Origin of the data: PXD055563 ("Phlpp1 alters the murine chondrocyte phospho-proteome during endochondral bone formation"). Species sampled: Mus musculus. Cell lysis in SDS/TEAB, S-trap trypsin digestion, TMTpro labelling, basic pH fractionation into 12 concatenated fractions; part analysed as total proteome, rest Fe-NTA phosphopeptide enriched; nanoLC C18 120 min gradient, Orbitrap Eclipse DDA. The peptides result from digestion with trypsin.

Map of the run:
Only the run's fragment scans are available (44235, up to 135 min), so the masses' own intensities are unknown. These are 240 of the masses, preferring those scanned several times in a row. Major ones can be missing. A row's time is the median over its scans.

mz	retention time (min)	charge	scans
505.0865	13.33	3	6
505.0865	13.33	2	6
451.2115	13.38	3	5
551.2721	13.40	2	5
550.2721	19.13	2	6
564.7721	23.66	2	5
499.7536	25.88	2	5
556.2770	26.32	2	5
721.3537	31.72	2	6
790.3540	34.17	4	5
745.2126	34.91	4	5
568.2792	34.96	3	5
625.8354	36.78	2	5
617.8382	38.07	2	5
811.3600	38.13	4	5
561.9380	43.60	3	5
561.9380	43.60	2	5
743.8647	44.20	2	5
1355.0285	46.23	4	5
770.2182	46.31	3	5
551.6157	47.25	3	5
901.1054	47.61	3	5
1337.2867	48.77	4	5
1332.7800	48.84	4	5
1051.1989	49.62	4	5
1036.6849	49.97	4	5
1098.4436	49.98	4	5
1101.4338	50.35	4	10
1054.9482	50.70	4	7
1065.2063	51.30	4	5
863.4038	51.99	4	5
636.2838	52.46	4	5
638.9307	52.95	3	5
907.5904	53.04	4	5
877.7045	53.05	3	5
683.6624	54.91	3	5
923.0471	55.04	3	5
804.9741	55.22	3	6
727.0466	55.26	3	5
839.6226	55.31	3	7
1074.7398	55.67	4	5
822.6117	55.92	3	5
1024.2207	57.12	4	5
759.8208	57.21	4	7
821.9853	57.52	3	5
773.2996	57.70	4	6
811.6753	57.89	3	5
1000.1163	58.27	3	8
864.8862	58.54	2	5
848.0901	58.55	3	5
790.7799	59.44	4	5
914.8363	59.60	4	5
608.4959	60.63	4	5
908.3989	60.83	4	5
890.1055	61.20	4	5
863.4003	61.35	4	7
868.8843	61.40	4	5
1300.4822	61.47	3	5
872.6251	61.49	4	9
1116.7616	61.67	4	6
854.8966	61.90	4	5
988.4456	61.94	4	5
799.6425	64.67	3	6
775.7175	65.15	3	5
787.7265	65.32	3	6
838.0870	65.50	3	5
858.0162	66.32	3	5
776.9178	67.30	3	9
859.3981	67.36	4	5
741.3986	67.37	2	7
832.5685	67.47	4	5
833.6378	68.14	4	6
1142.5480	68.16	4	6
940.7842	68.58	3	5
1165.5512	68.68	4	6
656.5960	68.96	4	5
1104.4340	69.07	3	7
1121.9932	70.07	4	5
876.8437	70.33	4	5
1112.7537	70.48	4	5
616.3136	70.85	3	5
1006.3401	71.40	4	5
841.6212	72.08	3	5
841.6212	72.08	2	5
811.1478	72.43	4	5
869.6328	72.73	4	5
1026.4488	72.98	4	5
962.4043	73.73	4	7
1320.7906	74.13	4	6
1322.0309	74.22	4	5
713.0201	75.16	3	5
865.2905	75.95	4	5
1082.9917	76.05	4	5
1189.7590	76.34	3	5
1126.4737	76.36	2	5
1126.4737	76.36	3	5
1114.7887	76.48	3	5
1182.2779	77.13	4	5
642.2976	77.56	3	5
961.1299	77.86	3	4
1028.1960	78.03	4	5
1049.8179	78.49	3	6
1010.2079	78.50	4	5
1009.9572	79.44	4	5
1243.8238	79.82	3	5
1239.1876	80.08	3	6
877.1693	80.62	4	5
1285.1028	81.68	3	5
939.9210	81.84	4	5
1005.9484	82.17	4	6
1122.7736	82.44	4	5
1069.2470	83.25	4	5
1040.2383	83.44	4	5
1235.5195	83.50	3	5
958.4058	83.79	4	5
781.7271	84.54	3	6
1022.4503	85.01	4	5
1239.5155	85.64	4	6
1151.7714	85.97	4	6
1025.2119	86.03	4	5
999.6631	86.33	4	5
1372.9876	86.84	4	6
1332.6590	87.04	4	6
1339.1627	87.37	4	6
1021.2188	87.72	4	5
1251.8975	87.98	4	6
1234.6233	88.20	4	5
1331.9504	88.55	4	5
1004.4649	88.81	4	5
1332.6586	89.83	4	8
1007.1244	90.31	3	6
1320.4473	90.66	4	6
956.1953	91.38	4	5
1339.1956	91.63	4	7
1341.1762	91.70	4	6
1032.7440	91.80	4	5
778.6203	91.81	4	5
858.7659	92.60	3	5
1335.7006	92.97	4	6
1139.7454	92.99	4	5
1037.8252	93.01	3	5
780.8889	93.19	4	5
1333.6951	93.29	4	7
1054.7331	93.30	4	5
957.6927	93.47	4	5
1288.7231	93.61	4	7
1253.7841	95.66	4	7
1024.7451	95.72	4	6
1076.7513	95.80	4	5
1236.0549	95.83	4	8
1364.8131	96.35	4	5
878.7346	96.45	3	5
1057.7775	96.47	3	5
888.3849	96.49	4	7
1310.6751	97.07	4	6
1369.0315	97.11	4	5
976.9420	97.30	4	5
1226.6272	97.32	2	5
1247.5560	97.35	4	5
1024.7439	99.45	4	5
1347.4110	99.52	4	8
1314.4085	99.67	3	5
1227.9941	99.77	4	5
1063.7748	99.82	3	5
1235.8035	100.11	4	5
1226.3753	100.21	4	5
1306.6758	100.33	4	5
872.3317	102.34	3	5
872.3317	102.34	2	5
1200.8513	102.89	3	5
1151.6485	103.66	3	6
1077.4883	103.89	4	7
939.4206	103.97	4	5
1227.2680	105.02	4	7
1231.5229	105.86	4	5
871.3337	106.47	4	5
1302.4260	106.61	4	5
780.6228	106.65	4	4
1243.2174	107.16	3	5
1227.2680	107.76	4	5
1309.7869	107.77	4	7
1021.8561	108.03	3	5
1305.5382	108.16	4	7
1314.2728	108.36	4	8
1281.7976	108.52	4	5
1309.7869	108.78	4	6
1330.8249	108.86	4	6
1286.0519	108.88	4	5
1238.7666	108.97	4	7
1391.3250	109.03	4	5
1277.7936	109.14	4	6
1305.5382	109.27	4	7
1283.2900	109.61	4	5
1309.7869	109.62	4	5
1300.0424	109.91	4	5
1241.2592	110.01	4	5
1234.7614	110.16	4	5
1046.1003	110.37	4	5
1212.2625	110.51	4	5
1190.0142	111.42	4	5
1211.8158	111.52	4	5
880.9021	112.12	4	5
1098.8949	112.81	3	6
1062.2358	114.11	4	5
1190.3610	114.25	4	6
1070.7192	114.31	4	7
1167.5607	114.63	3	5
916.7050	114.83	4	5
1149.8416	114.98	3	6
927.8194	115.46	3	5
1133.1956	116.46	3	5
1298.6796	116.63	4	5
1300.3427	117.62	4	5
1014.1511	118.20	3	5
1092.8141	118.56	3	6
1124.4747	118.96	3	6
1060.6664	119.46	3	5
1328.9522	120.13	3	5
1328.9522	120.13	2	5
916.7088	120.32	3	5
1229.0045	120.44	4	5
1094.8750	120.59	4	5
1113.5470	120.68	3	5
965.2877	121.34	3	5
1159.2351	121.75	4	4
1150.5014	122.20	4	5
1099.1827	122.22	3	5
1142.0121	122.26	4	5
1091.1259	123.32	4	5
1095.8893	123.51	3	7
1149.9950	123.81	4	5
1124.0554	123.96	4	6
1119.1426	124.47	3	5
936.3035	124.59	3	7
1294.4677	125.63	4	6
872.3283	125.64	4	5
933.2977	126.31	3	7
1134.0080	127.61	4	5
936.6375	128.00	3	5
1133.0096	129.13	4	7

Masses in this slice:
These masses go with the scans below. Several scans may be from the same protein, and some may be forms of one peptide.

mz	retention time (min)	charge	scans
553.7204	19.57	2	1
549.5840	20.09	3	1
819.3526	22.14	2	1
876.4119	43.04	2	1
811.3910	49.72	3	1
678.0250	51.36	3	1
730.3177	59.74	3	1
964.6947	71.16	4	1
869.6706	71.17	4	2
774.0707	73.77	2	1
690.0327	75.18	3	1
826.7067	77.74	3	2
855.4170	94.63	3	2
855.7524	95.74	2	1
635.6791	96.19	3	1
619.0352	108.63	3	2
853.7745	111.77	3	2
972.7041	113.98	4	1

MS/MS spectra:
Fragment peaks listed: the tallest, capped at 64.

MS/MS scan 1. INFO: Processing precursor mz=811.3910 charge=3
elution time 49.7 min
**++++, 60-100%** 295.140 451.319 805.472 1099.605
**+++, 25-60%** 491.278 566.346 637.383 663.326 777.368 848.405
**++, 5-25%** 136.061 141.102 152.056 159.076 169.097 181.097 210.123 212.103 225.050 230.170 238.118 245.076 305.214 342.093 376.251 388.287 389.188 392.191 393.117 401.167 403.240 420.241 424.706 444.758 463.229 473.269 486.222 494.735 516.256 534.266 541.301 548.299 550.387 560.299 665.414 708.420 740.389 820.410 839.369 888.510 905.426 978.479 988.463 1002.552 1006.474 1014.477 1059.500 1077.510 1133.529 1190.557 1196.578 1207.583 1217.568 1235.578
Suggested sequence: [+304.2071]-ADGDNAGTAGTPGGT[+79.9663]PAADK[+304.2071] - 99%
Ions assigned: 141.102 int(PA-CO); 159.076 int(GT); 169.097 int(PA); 212.103 int(PGG); 305.214 cleaved tag; 376.251 b1; 393.117 int(PGGT[+79.9663]); 403.240 y5++; 444.758 y6-H3PO4++; 451.319 y1; 473.269 b2-H2O; 491.278 b2; 548.299 b3; 566.346 y2; 637.383 y3; 663.326 b4; 708.420 y4; 777.368 b5; 805.472 y5; 820.410 a6; 848.405 b6; 888.510 y6-H3PO4; 905.426 b7; 978.479 a8; 988.463 b8-H2O; 1002.552 y8-H3PO4; 1006.474 b8; 1059.500 b9-H2O; 1077.510 b9; 1099.605 y9-H3PO4; 1207.583 a11; 1217.568 b11-H2O; 1235.578 b11

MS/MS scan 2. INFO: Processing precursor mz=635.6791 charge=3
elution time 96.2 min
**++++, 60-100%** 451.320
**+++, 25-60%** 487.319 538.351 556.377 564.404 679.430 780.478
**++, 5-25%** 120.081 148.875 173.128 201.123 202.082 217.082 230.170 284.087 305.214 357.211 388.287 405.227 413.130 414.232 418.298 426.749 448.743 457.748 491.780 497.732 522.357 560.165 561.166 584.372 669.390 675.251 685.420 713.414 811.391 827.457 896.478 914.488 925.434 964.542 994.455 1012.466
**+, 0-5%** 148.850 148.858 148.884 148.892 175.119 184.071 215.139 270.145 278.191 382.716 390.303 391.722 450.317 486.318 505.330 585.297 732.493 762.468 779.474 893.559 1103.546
Suggested sequence: [+304.2071]-LS[+79.9663]PENSITDLK[+304.2071] - 99%
Ions assigned: 173.128 int(SI-CO); 184.071 int(NS-H2O); 201.123 int(SI); 202.082 int(NS); 215.139 int(IT); 217.082 int(TD); 305.214 cleaved tag; 390.303 a1; 418.298 b1; 451.320 y1; 487.319 b2-H3PO4; 564.404 y2; 584.372 b3-H3PO4; 585.297 b2; 679.430 y3; 713.414 b4-H3PO4; 762.468 y4-H2O; 780.478 y4; 811.391 b4; 827.457 b5-H3PO4; 893.559 y5; 914.488 b6-H3PO4; 925.434 b5; 994.455 b6-H2O; 1012.466 b6

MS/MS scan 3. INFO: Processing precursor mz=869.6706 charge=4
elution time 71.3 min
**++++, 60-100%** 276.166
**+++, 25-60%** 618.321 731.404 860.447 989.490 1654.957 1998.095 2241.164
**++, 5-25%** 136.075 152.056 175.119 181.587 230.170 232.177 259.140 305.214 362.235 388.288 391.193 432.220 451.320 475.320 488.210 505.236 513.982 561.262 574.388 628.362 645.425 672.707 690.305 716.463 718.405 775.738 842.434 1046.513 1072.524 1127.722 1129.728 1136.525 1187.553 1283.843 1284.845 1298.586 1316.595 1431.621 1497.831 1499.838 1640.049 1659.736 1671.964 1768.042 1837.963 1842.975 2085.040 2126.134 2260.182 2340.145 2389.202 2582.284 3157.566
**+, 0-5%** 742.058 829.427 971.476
Suggested sequence: [+304.2071]-K[+304.2071]K[+304.2071]DEGS[+79.9663]DIDDEDM[+15.9949]EELLNDTR - 99%
Ions assigned: 175.119 y1; 259.140 y2-NH3; 276.166 y2; 305.214 cleaved tag; 391.193 y3; 488.210 y4-NH3; 505.236 y4; 618.321 y5; 731.404 y6; 842.434 y7-H2O; 860.447 y7; 971.476 y8-H2O; 989.490 y8; 1072.524 y9-CH4SO; 1136.525 y9; 1187.553 y10-CH4SO; 1284.845 b3; 1316.595 y11-CH4SO; 1431.621 y12-CH4SO; 1654.957 b7-H3PO4; 1659.736 y14-CH4SO; 1768.042 b8-H3PO4; 1998.095 b10-H3PO4; 2340.145 b12; 2389.202 b13-H3PO4

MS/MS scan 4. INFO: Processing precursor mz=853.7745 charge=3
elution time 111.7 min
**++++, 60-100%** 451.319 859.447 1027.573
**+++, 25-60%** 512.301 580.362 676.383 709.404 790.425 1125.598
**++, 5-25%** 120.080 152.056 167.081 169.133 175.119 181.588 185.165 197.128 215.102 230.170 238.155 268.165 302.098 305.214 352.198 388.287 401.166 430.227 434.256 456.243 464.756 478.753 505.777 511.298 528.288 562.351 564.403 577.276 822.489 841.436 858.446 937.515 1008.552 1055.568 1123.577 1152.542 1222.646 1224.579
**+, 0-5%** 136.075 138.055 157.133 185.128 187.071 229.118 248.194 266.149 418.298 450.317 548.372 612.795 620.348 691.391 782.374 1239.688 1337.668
Suggested sequence: [+304.2071]-EELNS[+79.9663]PVAIVDADLEEK[+304.2071] - 99%
Ions assigned: 157.133 int(AI-CO); 169.133 int(PV-CO); 185.128 int(AI); 187.071 int(DA); 197.128 int(PV); 215.102 int(VD); 229.118 int(DL); 268.165 int(PVA); 302.098 int(DAD); 305.214 cleaved tag; 401.166 int(VDAD); 434.256 b1; 451.319 y1; 562.351 y2-H2O; 580.362 y2; 676.383 b3; 691.391 y3-H2O; 709.404 y3; 790.425 b4; 822.489 y4; 859.447 b5-H3PO4; 937.515 y5; 1008.552 y6; 1055.568 b7-H3PO4; 1123.577 y7; 1222.646 y8; 1224.579 b8; 1239.688 b9-H3PO4; 1337.668 b9

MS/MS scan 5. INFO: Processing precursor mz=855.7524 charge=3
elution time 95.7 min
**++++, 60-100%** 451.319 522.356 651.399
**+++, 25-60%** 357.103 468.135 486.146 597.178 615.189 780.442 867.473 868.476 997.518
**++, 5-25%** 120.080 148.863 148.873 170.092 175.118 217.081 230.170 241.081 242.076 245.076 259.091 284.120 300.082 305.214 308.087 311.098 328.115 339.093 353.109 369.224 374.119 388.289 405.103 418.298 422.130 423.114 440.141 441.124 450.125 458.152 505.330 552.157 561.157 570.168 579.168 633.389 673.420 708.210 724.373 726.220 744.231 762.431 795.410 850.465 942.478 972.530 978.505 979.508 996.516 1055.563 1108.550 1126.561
Suggested sequence: [+304.2071]-ISPAPSDSS[+79.9663]PGELFAGGPGSPPR isolated at M+1 - 65%; else [+304.2071]-ISPAPSDS[+79.9663]SPGELFAGGPGSPPR isolated at M+1 - 25%
The peaks do not settle the modification site.
Ions assigned (top candidate): 120.080 imm. F; 175.118 y1; 305.214 cleaved tag; 369.224 y3; 418.298 b1; 505.330 b2; 673.420 b4; 724.373 y8; 795.410 y9; 942.478 y10; 972.530 b7; 1055.563 y11

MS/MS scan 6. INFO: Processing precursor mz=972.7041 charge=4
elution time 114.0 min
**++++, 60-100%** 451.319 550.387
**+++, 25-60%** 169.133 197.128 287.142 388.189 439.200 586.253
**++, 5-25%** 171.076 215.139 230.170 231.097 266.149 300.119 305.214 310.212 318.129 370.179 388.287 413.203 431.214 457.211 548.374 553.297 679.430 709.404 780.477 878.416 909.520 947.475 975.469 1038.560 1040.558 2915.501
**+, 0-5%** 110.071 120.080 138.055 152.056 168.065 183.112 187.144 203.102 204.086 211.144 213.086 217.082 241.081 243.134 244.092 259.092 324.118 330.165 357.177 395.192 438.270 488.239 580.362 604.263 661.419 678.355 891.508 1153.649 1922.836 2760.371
Suggested sequence: [+42.0106]-MITSELPVLQDS[+79.9663]TNETTAHSDAGSELEETEVK[+304.2071] - 20%; else [+42.0106]-MITSELPVLQDSTNETTAHSDAGS[+79.9663]ELEETEVK[+304.2071] - 20%; else [+42.0106]-MITSELPVLQDSTNETTAHS[+79.9663]DAGSELEETEVK[+304.2071] - 15%; else [+42.0106]-MITSELPVLQDSTNET[+79.9663]TAHSDAGSELEETEVK[+304.2071] - 10%
The peaks do not settle the modification site.
Ions assigned (top candidate): 110.071 imm. H; 169.133 int(PV-CO); 187.144 int(IT-CO); 197.128 int(PV); 203.102 int(TT); 211.144 int(LP); 213.086 int(ET-H2O); 215.139 int(IT); 217.082 int(SE); 231.097 int(ET); 241.081 int(EE-H2O); 243.134 int(EL); 244.092 int(QD); 259.092 int(EE); 287.142 b2; 300.119 int(TSE-H2O); 305.214 cleaved tag; 310.212 int(LPV); 318.129 int(TSE); 330.165 int(SEL); 357.177 int(LQD); 370.179 b3-H2O; 388.189 b3; 431.214 int(ITSE); 438.270 int(PVLQ); 451.319 y1; 457.211 b4-H2O; 550.387 y2; 553.297 int(PVLQD); 586.253 b5-H2O; 604.263 b5; 661.419 y3-H2O; 679.430 y3; 780.477 y4; 891.508 y5-H2O; 909.520 y5; 1038.560 y6

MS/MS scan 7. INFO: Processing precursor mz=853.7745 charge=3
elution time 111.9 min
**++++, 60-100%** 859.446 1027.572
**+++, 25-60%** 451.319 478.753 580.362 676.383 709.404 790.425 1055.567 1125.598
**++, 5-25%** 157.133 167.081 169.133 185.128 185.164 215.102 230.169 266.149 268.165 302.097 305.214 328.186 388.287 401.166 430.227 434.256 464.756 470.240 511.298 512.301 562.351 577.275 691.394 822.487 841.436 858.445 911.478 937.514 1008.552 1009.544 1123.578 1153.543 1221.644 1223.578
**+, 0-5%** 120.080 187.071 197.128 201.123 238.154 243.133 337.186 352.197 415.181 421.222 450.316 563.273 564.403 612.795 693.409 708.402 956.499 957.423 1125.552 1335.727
Same precursor as scan 4 and at about the same time. The peaks in common include scan 4's b4, y1, y2, y3, y4, y5, y6 and y7.
Suggested sequence: [+304.2071]-EELNS[+79.9663]PVAIVDADLEEK[+304.2071] - 99%
Ions assigned: 157.133 int(AI-CO); 169.133 int(PV-CO); 185.128 int(AI); 187.071 int(DA); 197.128 int(PV); 215.102 int(VD); 243.133 int(EL); 268.165 int(PVA); 302.097 int(DAD); 305.214 cleaved tag; 328.186 int(IVD); 401.166 int(VDAD); 415.181 int(DADL); 434.256 b1; 451.319 y1; 562.351 y2-H2O; 580.362 y2; 676.383 b3; 691.394 y3-H2O; 709.404 y3; 790.425 b4; 822.487 y4; 859.446 b5-H3PO4; 937.514 y5; 956.499 b6-H3PO4; 957.423 b5; 1008.552 y6; 1055.567 b7-H3PO4; 1123.578 y7; 1125.552 a7; 1153.543 b7; 1335.727 y9

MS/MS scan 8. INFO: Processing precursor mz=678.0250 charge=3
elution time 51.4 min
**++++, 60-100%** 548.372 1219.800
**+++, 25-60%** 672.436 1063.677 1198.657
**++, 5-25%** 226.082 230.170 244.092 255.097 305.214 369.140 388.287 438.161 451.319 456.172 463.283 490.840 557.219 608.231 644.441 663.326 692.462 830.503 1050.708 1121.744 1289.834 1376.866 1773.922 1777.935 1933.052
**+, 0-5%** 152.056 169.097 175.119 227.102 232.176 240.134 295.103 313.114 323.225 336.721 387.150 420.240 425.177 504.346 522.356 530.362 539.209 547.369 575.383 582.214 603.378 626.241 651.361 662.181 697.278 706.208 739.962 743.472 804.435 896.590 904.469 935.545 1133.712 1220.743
Suggested sequence: [+42.0106]-TENS[+79.9663]TSAPAAK[+304.2071]PK[+304.2071] - 70%; else [+42.0106]-T[+79.9663]ENSTSAPAAK[+304.2071]PK[+304.2071] - 25%
The peaks do not settle the modification site.
Ions assigned (top candidate): 240.134 int(APA); 255.097 b2-H2O; 305.214 cleaved tag; 369.140 b3-H2O; 387.150 b3; 451.319 y1; 456.172 b4-H3PO4; 490.840 y3++; 530.362 y2-H2O; 548.372 y2; 557.219 b5-H3PO4; 575.383 int(AAK[+304.2071]); 672.436 int(PAAK[+304.2071]); 739.962 y9++; 1219.800 y6

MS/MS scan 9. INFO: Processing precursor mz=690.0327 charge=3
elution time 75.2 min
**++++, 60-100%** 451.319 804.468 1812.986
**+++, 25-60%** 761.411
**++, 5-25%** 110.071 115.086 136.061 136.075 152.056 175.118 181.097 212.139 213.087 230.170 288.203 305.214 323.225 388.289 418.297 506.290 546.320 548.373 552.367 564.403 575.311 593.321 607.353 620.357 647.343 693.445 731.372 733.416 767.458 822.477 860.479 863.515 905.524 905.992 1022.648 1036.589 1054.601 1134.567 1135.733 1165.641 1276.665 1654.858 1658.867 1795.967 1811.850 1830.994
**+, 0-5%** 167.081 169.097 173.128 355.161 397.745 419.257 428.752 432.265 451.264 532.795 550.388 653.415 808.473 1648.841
Suggested sequence: [+304.2071]-RYPT[+79.9663]PYPDELK[+304.2071] isolated at M+1 - 90%
Ions assigned: 136.075 imm. Y; 305.214 cleaved tag; 451.264 b5-H3PO4++; 451.319 y1; 532.795 b6-H3PO4++; 564.403 y2; 607.353 b2-NH3; 693.445 y3; 804.468 b4-H3PO4; 808.473 y4; 905.524 y5; 1165.641 y7; 1276.665 b8-H3PO4

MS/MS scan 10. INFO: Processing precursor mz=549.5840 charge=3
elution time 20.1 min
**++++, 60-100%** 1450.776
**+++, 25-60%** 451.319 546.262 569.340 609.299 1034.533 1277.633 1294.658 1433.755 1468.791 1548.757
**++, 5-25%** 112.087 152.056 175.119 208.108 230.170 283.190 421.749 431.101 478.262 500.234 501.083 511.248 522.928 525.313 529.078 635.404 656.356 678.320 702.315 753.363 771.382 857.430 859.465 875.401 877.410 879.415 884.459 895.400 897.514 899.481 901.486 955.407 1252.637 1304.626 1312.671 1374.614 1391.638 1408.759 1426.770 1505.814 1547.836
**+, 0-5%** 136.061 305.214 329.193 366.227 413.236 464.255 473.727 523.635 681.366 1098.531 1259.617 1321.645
Suggested sequence: [+304.2071]-S[+79.9663]RSRS[+79.9663]PYSSR - 55%; else [+304.2071]-SRS[+79.9663]RS[+79.9663]PYSSR - 25%; else [+304.2071]-S[+79.9663]RS[+79.9663]RSPYSSR - 5%
The peaks do not settle the modification site.
Ions assigned (top candidate): 112.087 imm. R-NH3; 175.119 y1; 305.214 cleaved tag; 609.299 y5; 678.320 y6-H3PO4

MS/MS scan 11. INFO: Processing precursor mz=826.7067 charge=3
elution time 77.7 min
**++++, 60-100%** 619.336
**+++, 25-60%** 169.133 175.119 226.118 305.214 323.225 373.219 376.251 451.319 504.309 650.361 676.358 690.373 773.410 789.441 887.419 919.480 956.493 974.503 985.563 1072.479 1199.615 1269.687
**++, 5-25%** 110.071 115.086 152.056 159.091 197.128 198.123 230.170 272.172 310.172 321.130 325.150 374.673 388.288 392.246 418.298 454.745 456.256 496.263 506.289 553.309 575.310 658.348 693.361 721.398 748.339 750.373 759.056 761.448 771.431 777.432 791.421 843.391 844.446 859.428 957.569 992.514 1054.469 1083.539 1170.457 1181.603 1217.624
Suggested sequence: [+304.2071]-SNS[+79.9663]TLPVPQPSS[+79.9663]APPT[+79.9663]PTR - 45%; else [+304.2071]-SNS[+79.9663]TLPVPQPS[+79.9663]SAPPT[+79.9663]PTR - 30%; else [+304.2071]-SNST[+79.9663]LPVPQPSS[+79.9663]APPT[+79.9663]PTR - 10%; else [+304.2071]-SNST[+79.9663]LPVPQPS[+79.9663]SAPPT[+79.9663]PTR - 10%
The peaks do not settle the modification site.
Ions assigned (top candidate): 175.119 y1; 305.214 cleaved tag; 373.219 y3; 374.673 y6++; 392.246 b1; 456.256 y4-H3PO4; 506.289 b2; 553.309 y5-H3PO4; 575.310 b3-H3PO4; 650.361 y6-H3PO4; 676.358 b4-H3PO4; 721.398 y7-H3PO4; 748.339 y6; 789.441 b5-H3PO4; 859.428 a5; 887.419 b5; 985.563 b7-H3PO4; 1072.479 y10-H3PO4; 1083.539 b7; 1170.457 y10

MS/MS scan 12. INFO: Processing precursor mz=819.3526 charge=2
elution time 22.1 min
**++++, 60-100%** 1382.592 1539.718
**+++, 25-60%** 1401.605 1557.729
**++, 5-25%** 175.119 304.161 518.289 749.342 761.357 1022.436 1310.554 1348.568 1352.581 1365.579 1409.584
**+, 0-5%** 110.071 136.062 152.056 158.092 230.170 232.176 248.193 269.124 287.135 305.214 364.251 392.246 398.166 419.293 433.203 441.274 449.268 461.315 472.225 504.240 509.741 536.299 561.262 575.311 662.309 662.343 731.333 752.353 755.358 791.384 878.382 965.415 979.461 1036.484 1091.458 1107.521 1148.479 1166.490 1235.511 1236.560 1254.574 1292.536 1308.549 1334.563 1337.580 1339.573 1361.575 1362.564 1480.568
Suggested sequence: [+304.2071]-SGS[+79.9663]GSESTGAEER - 99%
Ions assigned: 158.092 y1-NH3; 175.119 y1; 287.135 y2-NH3; 304.161 y2; 305.214 cleaved tag; 364.251 a1; 392.246 b1; 433.203 y3; 449.268 b2; 504.240 y4; 518.289 b3-H3PO4; 561.262 y5; 575.311 b4-H3PO4; 662.309 y6; 662.343 b5-H3PO4; 731.333 y7-H2O; 749.342 y7; 791.384 b6-H3PO4; 878.382 y8; 965.415 y9; 979.461 b8-H3PO4; 1022.436 y10; 1036.484 b9-H3PO4; 1091.458 y11-H3PO4; 1107.521 b10-H3PO4; 1148.479 y12-H3PO4; 1236.560 b11-H3PO4

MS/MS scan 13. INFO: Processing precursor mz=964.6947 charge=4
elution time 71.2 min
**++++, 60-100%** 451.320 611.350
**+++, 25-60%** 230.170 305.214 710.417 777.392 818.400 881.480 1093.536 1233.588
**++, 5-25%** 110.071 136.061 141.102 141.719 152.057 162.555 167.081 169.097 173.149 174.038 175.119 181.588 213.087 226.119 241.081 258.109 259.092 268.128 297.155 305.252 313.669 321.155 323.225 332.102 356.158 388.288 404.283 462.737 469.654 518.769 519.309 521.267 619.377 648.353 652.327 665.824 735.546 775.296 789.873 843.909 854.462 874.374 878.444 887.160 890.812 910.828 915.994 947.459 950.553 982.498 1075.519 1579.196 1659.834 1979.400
Suggested sequence: [+304.2071]-VDEETSQAS[+79.9663]PLEGGGSNVETPSTSAC[+57.0215]GNVC[+57.0215]K[+304.2071] - 90%
Ions assigned: 241.081 int(EE-H2O); 259.092 int(EE); 305.214 cleaved tag; 332.102 int(C[+57.0215]GN); 404.283 b1; 451.320 y1; 519.309 b2; 521.267 y6++; 611.350 y2; 648.353 b3; 710.417 y3; 777.392 b4; 878.444 b5; 881.480 y5; 947.459 b6-H2O; 1075.519 b7-H2O; 1093.536 b7; 1233.588 b9-H3PO4

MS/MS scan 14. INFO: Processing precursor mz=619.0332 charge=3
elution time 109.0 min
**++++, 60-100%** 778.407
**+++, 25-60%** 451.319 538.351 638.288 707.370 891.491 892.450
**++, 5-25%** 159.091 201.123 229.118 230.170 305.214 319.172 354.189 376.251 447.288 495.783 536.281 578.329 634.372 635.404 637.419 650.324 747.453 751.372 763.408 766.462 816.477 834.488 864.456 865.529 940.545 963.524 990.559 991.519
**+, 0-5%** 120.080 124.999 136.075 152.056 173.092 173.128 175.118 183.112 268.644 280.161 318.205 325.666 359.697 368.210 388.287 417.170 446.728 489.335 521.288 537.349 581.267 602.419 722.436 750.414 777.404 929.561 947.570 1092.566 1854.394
Suggested sequence: [+304.2071]-AAMEALVVEVSK[+304.2071] - 99%
Ions assigned: 201.123 int(VE-CO); 229.118 int(VE); 305.214 cleaved tag; 376.251 b1; 447.288 b2; 451.319 y1; 538.351 y2; 578.329 b3; 637.419 y3; 707.370 b4; 750.414 a5; 766.462 y4; 778.407 b5; 865.529 y5; 891.491 b6; 947.570 y6-NH3; 990.559 b7

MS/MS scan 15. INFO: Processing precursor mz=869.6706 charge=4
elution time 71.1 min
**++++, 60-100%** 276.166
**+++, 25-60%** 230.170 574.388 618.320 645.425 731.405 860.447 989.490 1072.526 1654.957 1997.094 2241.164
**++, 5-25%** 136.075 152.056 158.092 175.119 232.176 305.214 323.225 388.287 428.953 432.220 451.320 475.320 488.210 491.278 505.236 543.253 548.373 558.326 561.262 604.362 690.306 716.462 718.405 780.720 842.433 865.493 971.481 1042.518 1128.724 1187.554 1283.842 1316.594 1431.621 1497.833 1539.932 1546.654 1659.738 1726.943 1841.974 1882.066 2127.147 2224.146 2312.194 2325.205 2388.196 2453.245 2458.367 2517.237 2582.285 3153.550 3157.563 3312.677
The same precursor as scan 3 and at about the same time. Recurring here: scan 3's y1, y2, y4, y5, y6, y7 and y8.
Suggested sequence: [+304.2071]-K[+304.2071]K[+304.2071]DEGS[+79.9663]DIDDEDM[+15.9949]EELLNDTR - 99%
Ions assigned: 158.092 y1-NH3; 175.119 y1; 276.166 y2; 305.214 cleaved tag; 428.953 b3+++; 488.210 y4-NH3; 505.236 y4; 618.320 y5; 731.405 y6; 780.720 b12+++; 842.433 y7-H2O; 860.447 y7; 971.481 y8-H2O; 989.490 y8; 1072.526 y9-CH4SO; 1187.554 y10-CH4SO; 1316.594 y11-CH4SO; 1431.621 y12-CH4SO; 1539.932 b6-H3PO4; 1546.654 y13-CH4SO; 1654.957 b7-H3PO4; 1659.738 y14-CH4SO; 2127.147 b11-H3PO4

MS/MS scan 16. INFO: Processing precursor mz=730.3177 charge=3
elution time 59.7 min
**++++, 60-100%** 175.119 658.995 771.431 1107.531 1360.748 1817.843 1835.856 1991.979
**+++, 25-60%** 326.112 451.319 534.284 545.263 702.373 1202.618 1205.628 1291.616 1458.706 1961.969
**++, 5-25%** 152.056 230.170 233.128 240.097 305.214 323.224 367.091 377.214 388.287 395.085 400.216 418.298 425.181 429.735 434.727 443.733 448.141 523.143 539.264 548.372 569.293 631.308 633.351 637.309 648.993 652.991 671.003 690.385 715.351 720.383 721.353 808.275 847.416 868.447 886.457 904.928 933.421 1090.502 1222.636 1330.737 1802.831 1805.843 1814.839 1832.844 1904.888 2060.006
Suggested sequence: [+304.2071]-GGDVS[+79.9663]PSPYSSS[+79.9663]SWRR - 15%; else [+304.2071]-GGDVS[+79.9663]PSPYSS[+79.9663]SSWRR - 15%; else [+304.2071]-GGDVS[+79.9663]PSPYSSSS[+79.9663]WRR - 15%; else [+304.2071]-GGDVS[+79.9663]PSPYS[+79.9663]SSSWRR - 10%
The peaks do not settle the modification site.
Ions assigned (top candidate): 175.119 y1; 305.214 cleaved tag; 534.284 b3; 633.351 b4; 702.373 b5-H3PO4; 847.416 y7-H3PO4; 886.457 b7-H3PO4; 1107.531 y9-H3PO4; 1291.616 y11-H3PO4

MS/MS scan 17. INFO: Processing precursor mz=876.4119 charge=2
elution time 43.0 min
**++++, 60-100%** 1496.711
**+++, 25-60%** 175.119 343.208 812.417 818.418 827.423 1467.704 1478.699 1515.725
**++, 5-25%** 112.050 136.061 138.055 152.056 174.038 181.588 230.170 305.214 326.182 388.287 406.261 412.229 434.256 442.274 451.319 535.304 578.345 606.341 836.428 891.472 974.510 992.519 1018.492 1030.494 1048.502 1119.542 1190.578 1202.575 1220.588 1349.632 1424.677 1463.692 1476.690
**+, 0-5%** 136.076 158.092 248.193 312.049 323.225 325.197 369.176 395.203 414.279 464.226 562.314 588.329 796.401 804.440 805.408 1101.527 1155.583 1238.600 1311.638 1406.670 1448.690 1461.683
Suggested sequence: [+304.2071]-ETAPTSTYSS[+79.9663]PAR - 98%
Ions assigned: 136.076 imm. Y; 158.092 y1-NH3; 175.119 y1; 305.214 cleaved tag; 325.197 y3-H2O; 326.182 y3-NH3; 343.208 y3; 406.261 a1; 412.229 y4-H3PO4; 434.256 b1; 535.304 b2; 578.345 a3; 588.329 b3-H2O; 606.341 b3; 804.440 b5; 827.423 prec-H3PO4++; 891.472 b6; 974.510 b7-H2O; 992.519 b7; 1048.502 y10-H3PO4; 1119.542 y11-H3PO4; 1155.583 b8; 1220.588 y12-H3PO4; 1311.638 b10-H3PO4

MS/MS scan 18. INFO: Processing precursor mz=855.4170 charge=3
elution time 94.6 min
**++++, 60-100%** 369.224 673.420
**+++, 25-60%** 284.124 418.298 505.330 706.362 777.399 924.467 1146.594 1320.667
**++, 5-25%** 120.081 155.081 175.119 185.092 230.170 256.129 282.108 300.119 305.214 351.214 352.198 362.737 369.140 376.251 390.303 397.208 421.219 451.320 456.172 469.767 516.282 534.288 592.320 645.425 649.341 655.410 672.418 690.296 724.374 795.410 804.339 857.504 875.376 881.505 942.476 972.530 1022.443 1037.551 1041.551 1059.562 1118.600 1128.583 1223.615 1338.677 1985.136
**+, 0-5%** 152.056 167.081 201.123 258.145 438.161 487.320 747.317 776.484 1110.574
Suggested sequence: [+304.2071]-ISPAPSDSSPGELFAGGPGS[+79.9663]PPR - 99%
Ions assigned: 120.081 imm. F; 155.081 int(PG); 167.081 int(SP-H2O); 175.119 y1; 185.092 int(SP); 256.129 int(SPA); 282.108 int(PSD-H2O); 284.124 int(PGE); 300.119 int(PSD); 305.214 cleaved tag; 351.214 y3-H2O; 352.198 y3-NH3; 369.224 y3; 390.303 a1; 397.208 int(PGEL); 418.298 b1; 487.320 b2-H2O; 505.330 b2; 592.320 y6-H3PO4; 645.425 a4; 649.341 y7-H3PO4; 655.410 b4-H2O; 673.420 b4; 690.296 y6; 706.362 y8-H3PO4; 747.317 y7; 777.399 y9-H3PO4; 804.339 y8; 857.504 b6; 875.376 y9; 924.467 y10-H3PO4; 972.530 b7; 1022.443 y10; 1037.551 y11-H3PO4; 1041.551 b8-H2O; 1059.562 b8; 1118.600 a9; 1128.583 b9-H2O; 1146.594 b9; 1223.615 y13-H3PO4; 1320.667 y14-H3PO4

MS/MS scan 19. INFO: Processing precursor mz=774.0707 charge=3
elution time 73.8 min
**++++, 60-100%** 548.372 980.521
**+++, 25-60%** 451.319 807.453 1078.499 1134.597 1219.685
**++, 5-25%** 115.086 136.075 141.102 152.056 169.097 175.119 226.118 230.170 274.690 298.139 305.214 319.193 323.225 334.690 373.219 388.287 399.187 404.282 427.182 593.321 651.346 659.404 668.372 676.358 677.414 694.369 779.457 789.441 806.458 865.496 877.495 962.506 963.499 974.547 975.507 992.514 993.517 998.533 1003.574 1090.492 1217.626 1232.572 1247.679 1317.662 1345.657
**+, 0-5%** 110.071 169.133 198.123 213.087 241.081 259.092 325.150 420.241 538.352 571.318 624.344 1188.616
Suggested sequence: [+304.2071]-SNSTLPVPQPSS[+79.9663]APPTPTR isolated at M+2 - 55%; else [+304.2071]-SNSTLPVPQPS[+79.9663]SAPPTPTR isolated at M+2 - 35%
The peaks do not settle the modification site.
Ions assigned (top candidate): 175.119 y1; 305.214 cleaved tag; 334.690 y6++; 373.219 y3; 571.318 y5; 593.321 b3; 651.346 y6-NH3; 668.372 y6; 676.358 b4-H2O; 694.369 b4; 779.457 a5; 789.441 b5-H2O; 807.453 b5; 992.514 y10-H3PO4; 993.517 y10-H3PO4 13C; 1003.574 b7; 1090.492 y10; 1217.626 y12-H3PO4

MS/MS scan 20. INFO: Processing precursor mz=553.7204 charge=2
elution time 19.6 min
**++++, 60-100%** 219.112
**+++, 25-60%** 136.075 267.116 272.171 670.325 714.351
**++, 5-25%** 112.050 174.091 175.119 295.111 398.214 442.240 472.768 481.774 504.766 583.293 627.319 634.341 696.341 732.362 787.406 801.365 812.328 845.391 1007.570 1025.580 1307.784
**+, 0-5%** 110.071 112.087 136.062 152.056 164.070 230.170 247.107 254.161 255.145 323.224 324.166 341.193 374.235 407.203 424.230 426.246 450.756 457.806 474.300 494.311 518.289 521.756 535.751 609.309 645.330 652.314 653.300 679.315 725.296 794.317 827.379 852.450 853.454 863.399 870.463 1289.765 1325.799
Suggested sequence: [+42.0106]-MS[+79.9663]ILTS[+79.9663]PR - 75%; else [+42.0106]-MS[+79.9663]ILT[+79.9663]SPR - 5%
The peaks do not settle the modification site.
Ions assigned (top candidate): 112.087 imm. R-NH3; 175.119 y1; 254.161 y2-H2O; 255.145 y2-NH3; 272.171 y2; 341.193 y3-H3PO4; 442.240 y4-H3PO4; 653.300 y5

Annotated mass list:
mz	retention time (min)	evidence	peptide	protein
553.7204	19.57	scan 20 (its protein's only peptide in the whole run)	[+42.0106]-MS[+79.9663]ILTS[+79.9663]PR (site uncertain)	Cfap61 (rests on one peptide)
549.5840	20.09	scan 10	[+304.2071]-S[+79.9663]RSRS[+79.9663]PYSSR (site uncertain)	Cdk13
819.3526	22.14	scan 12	[+304.2071]-SGS[+79.9663]GSESTGAEER	Trip12
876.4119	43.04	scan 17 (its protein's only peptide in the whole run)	[+304.2071]-ETAPTSTYSS[+79.9663]PAR	Hspa12a (rests on one peptide)
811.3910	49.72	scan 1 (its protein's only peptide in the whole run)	[+304.2071]-ADGDNAGTAGTPGGT[+79.9663]PAADK[+304.2071]	Smarcd2 (rests on one peptide)
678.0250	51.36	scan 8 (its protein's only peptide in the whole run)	[+42.0106]-TENS[+79.9663]TSAPAAK[+304.2071]PK[+304.2071] (site uncertain)	H1-0 (rests on one peptide)
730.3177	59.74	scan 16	[+304.2071]-GGDVS[+79.9663]PSPYSSS[+79.9663]SWRR (only a guess)	Cdk13, if the peptide is right
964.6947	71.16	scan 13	[+304.2071]-VDEETSQAS[+79.9663]PLEGGGSNVETPSTSAC[+57.0215]GNVC[+57.0215]K[+304.2071]	Srbd1
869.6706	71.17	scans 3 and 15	[+304.2071]-K[+304.2071]K[+304.2071]DEGS[+79.9663]DIDDEDM[+15.9949]EELLNDTR	Ddx55
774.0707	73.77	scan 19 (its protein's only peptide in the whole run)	[+304.2071]-SNSTLPVPQPSS[+79.9663]APPTPTR isolated at M+2 (site uncertain)	Rbl2 (rests on one peptide)
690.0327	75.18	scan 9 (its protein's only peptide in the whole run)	[+304.2071]-RYPT[+79.9663]PYPDELK[+304.2071] isolated at M+1	Erbin (rests on one peptide)
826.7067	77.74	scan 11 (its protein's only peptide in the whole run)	[+304.2071]-SNS[+79.9663]TLPVPQPSS[+79.9663]APPT[+79.9663]PTR (site uncertain)	Rbl2 (rests on one peptide)
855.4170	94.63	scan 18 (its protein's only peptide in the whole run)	[+304.2071]-ISPAPSDSSPGELFAGGPGS[+79.9663]PPR	Phlpp1 (rests on one peptide)
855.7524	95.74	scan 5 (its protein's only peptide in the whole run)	[+304.2071]-ISPAPSDSS[+79.9663]PGELFAGGPGSPPR isolated at M+1 (site uncertain)	Phlpp1 (rests on one peptide)
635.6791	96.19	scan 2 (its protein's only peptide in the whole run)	[+304.2071]-LS[+79.9663]PENSITDLK[+304.2071]	Kiz (rests on one peptide)
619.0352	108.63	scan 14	[+304.2071]-AAMEALVVEVSK[+304.2071]	Dhx9
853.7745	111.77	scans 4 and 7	[+304.2071]-EELNS[+79.9663]PVAIVDADLEEK[+304.2071]	Srbd1
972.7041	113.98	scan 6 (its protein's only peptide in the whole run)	[+42.0106]-MITSELPVLQDS[+79.9663]TNETTAHSDAGSELEETEVK[+304.2071] (only a guess)	Stag1, if the peptide is right (rests on one peptide)

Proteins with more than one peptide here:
- Scans 4, 7 and 13: 2 peptides of S1 RNA-binding domain-containing protein 1 (Srbd1, Q497V5). These scans cover residues 85-101 and 131-161 of its 982 residues.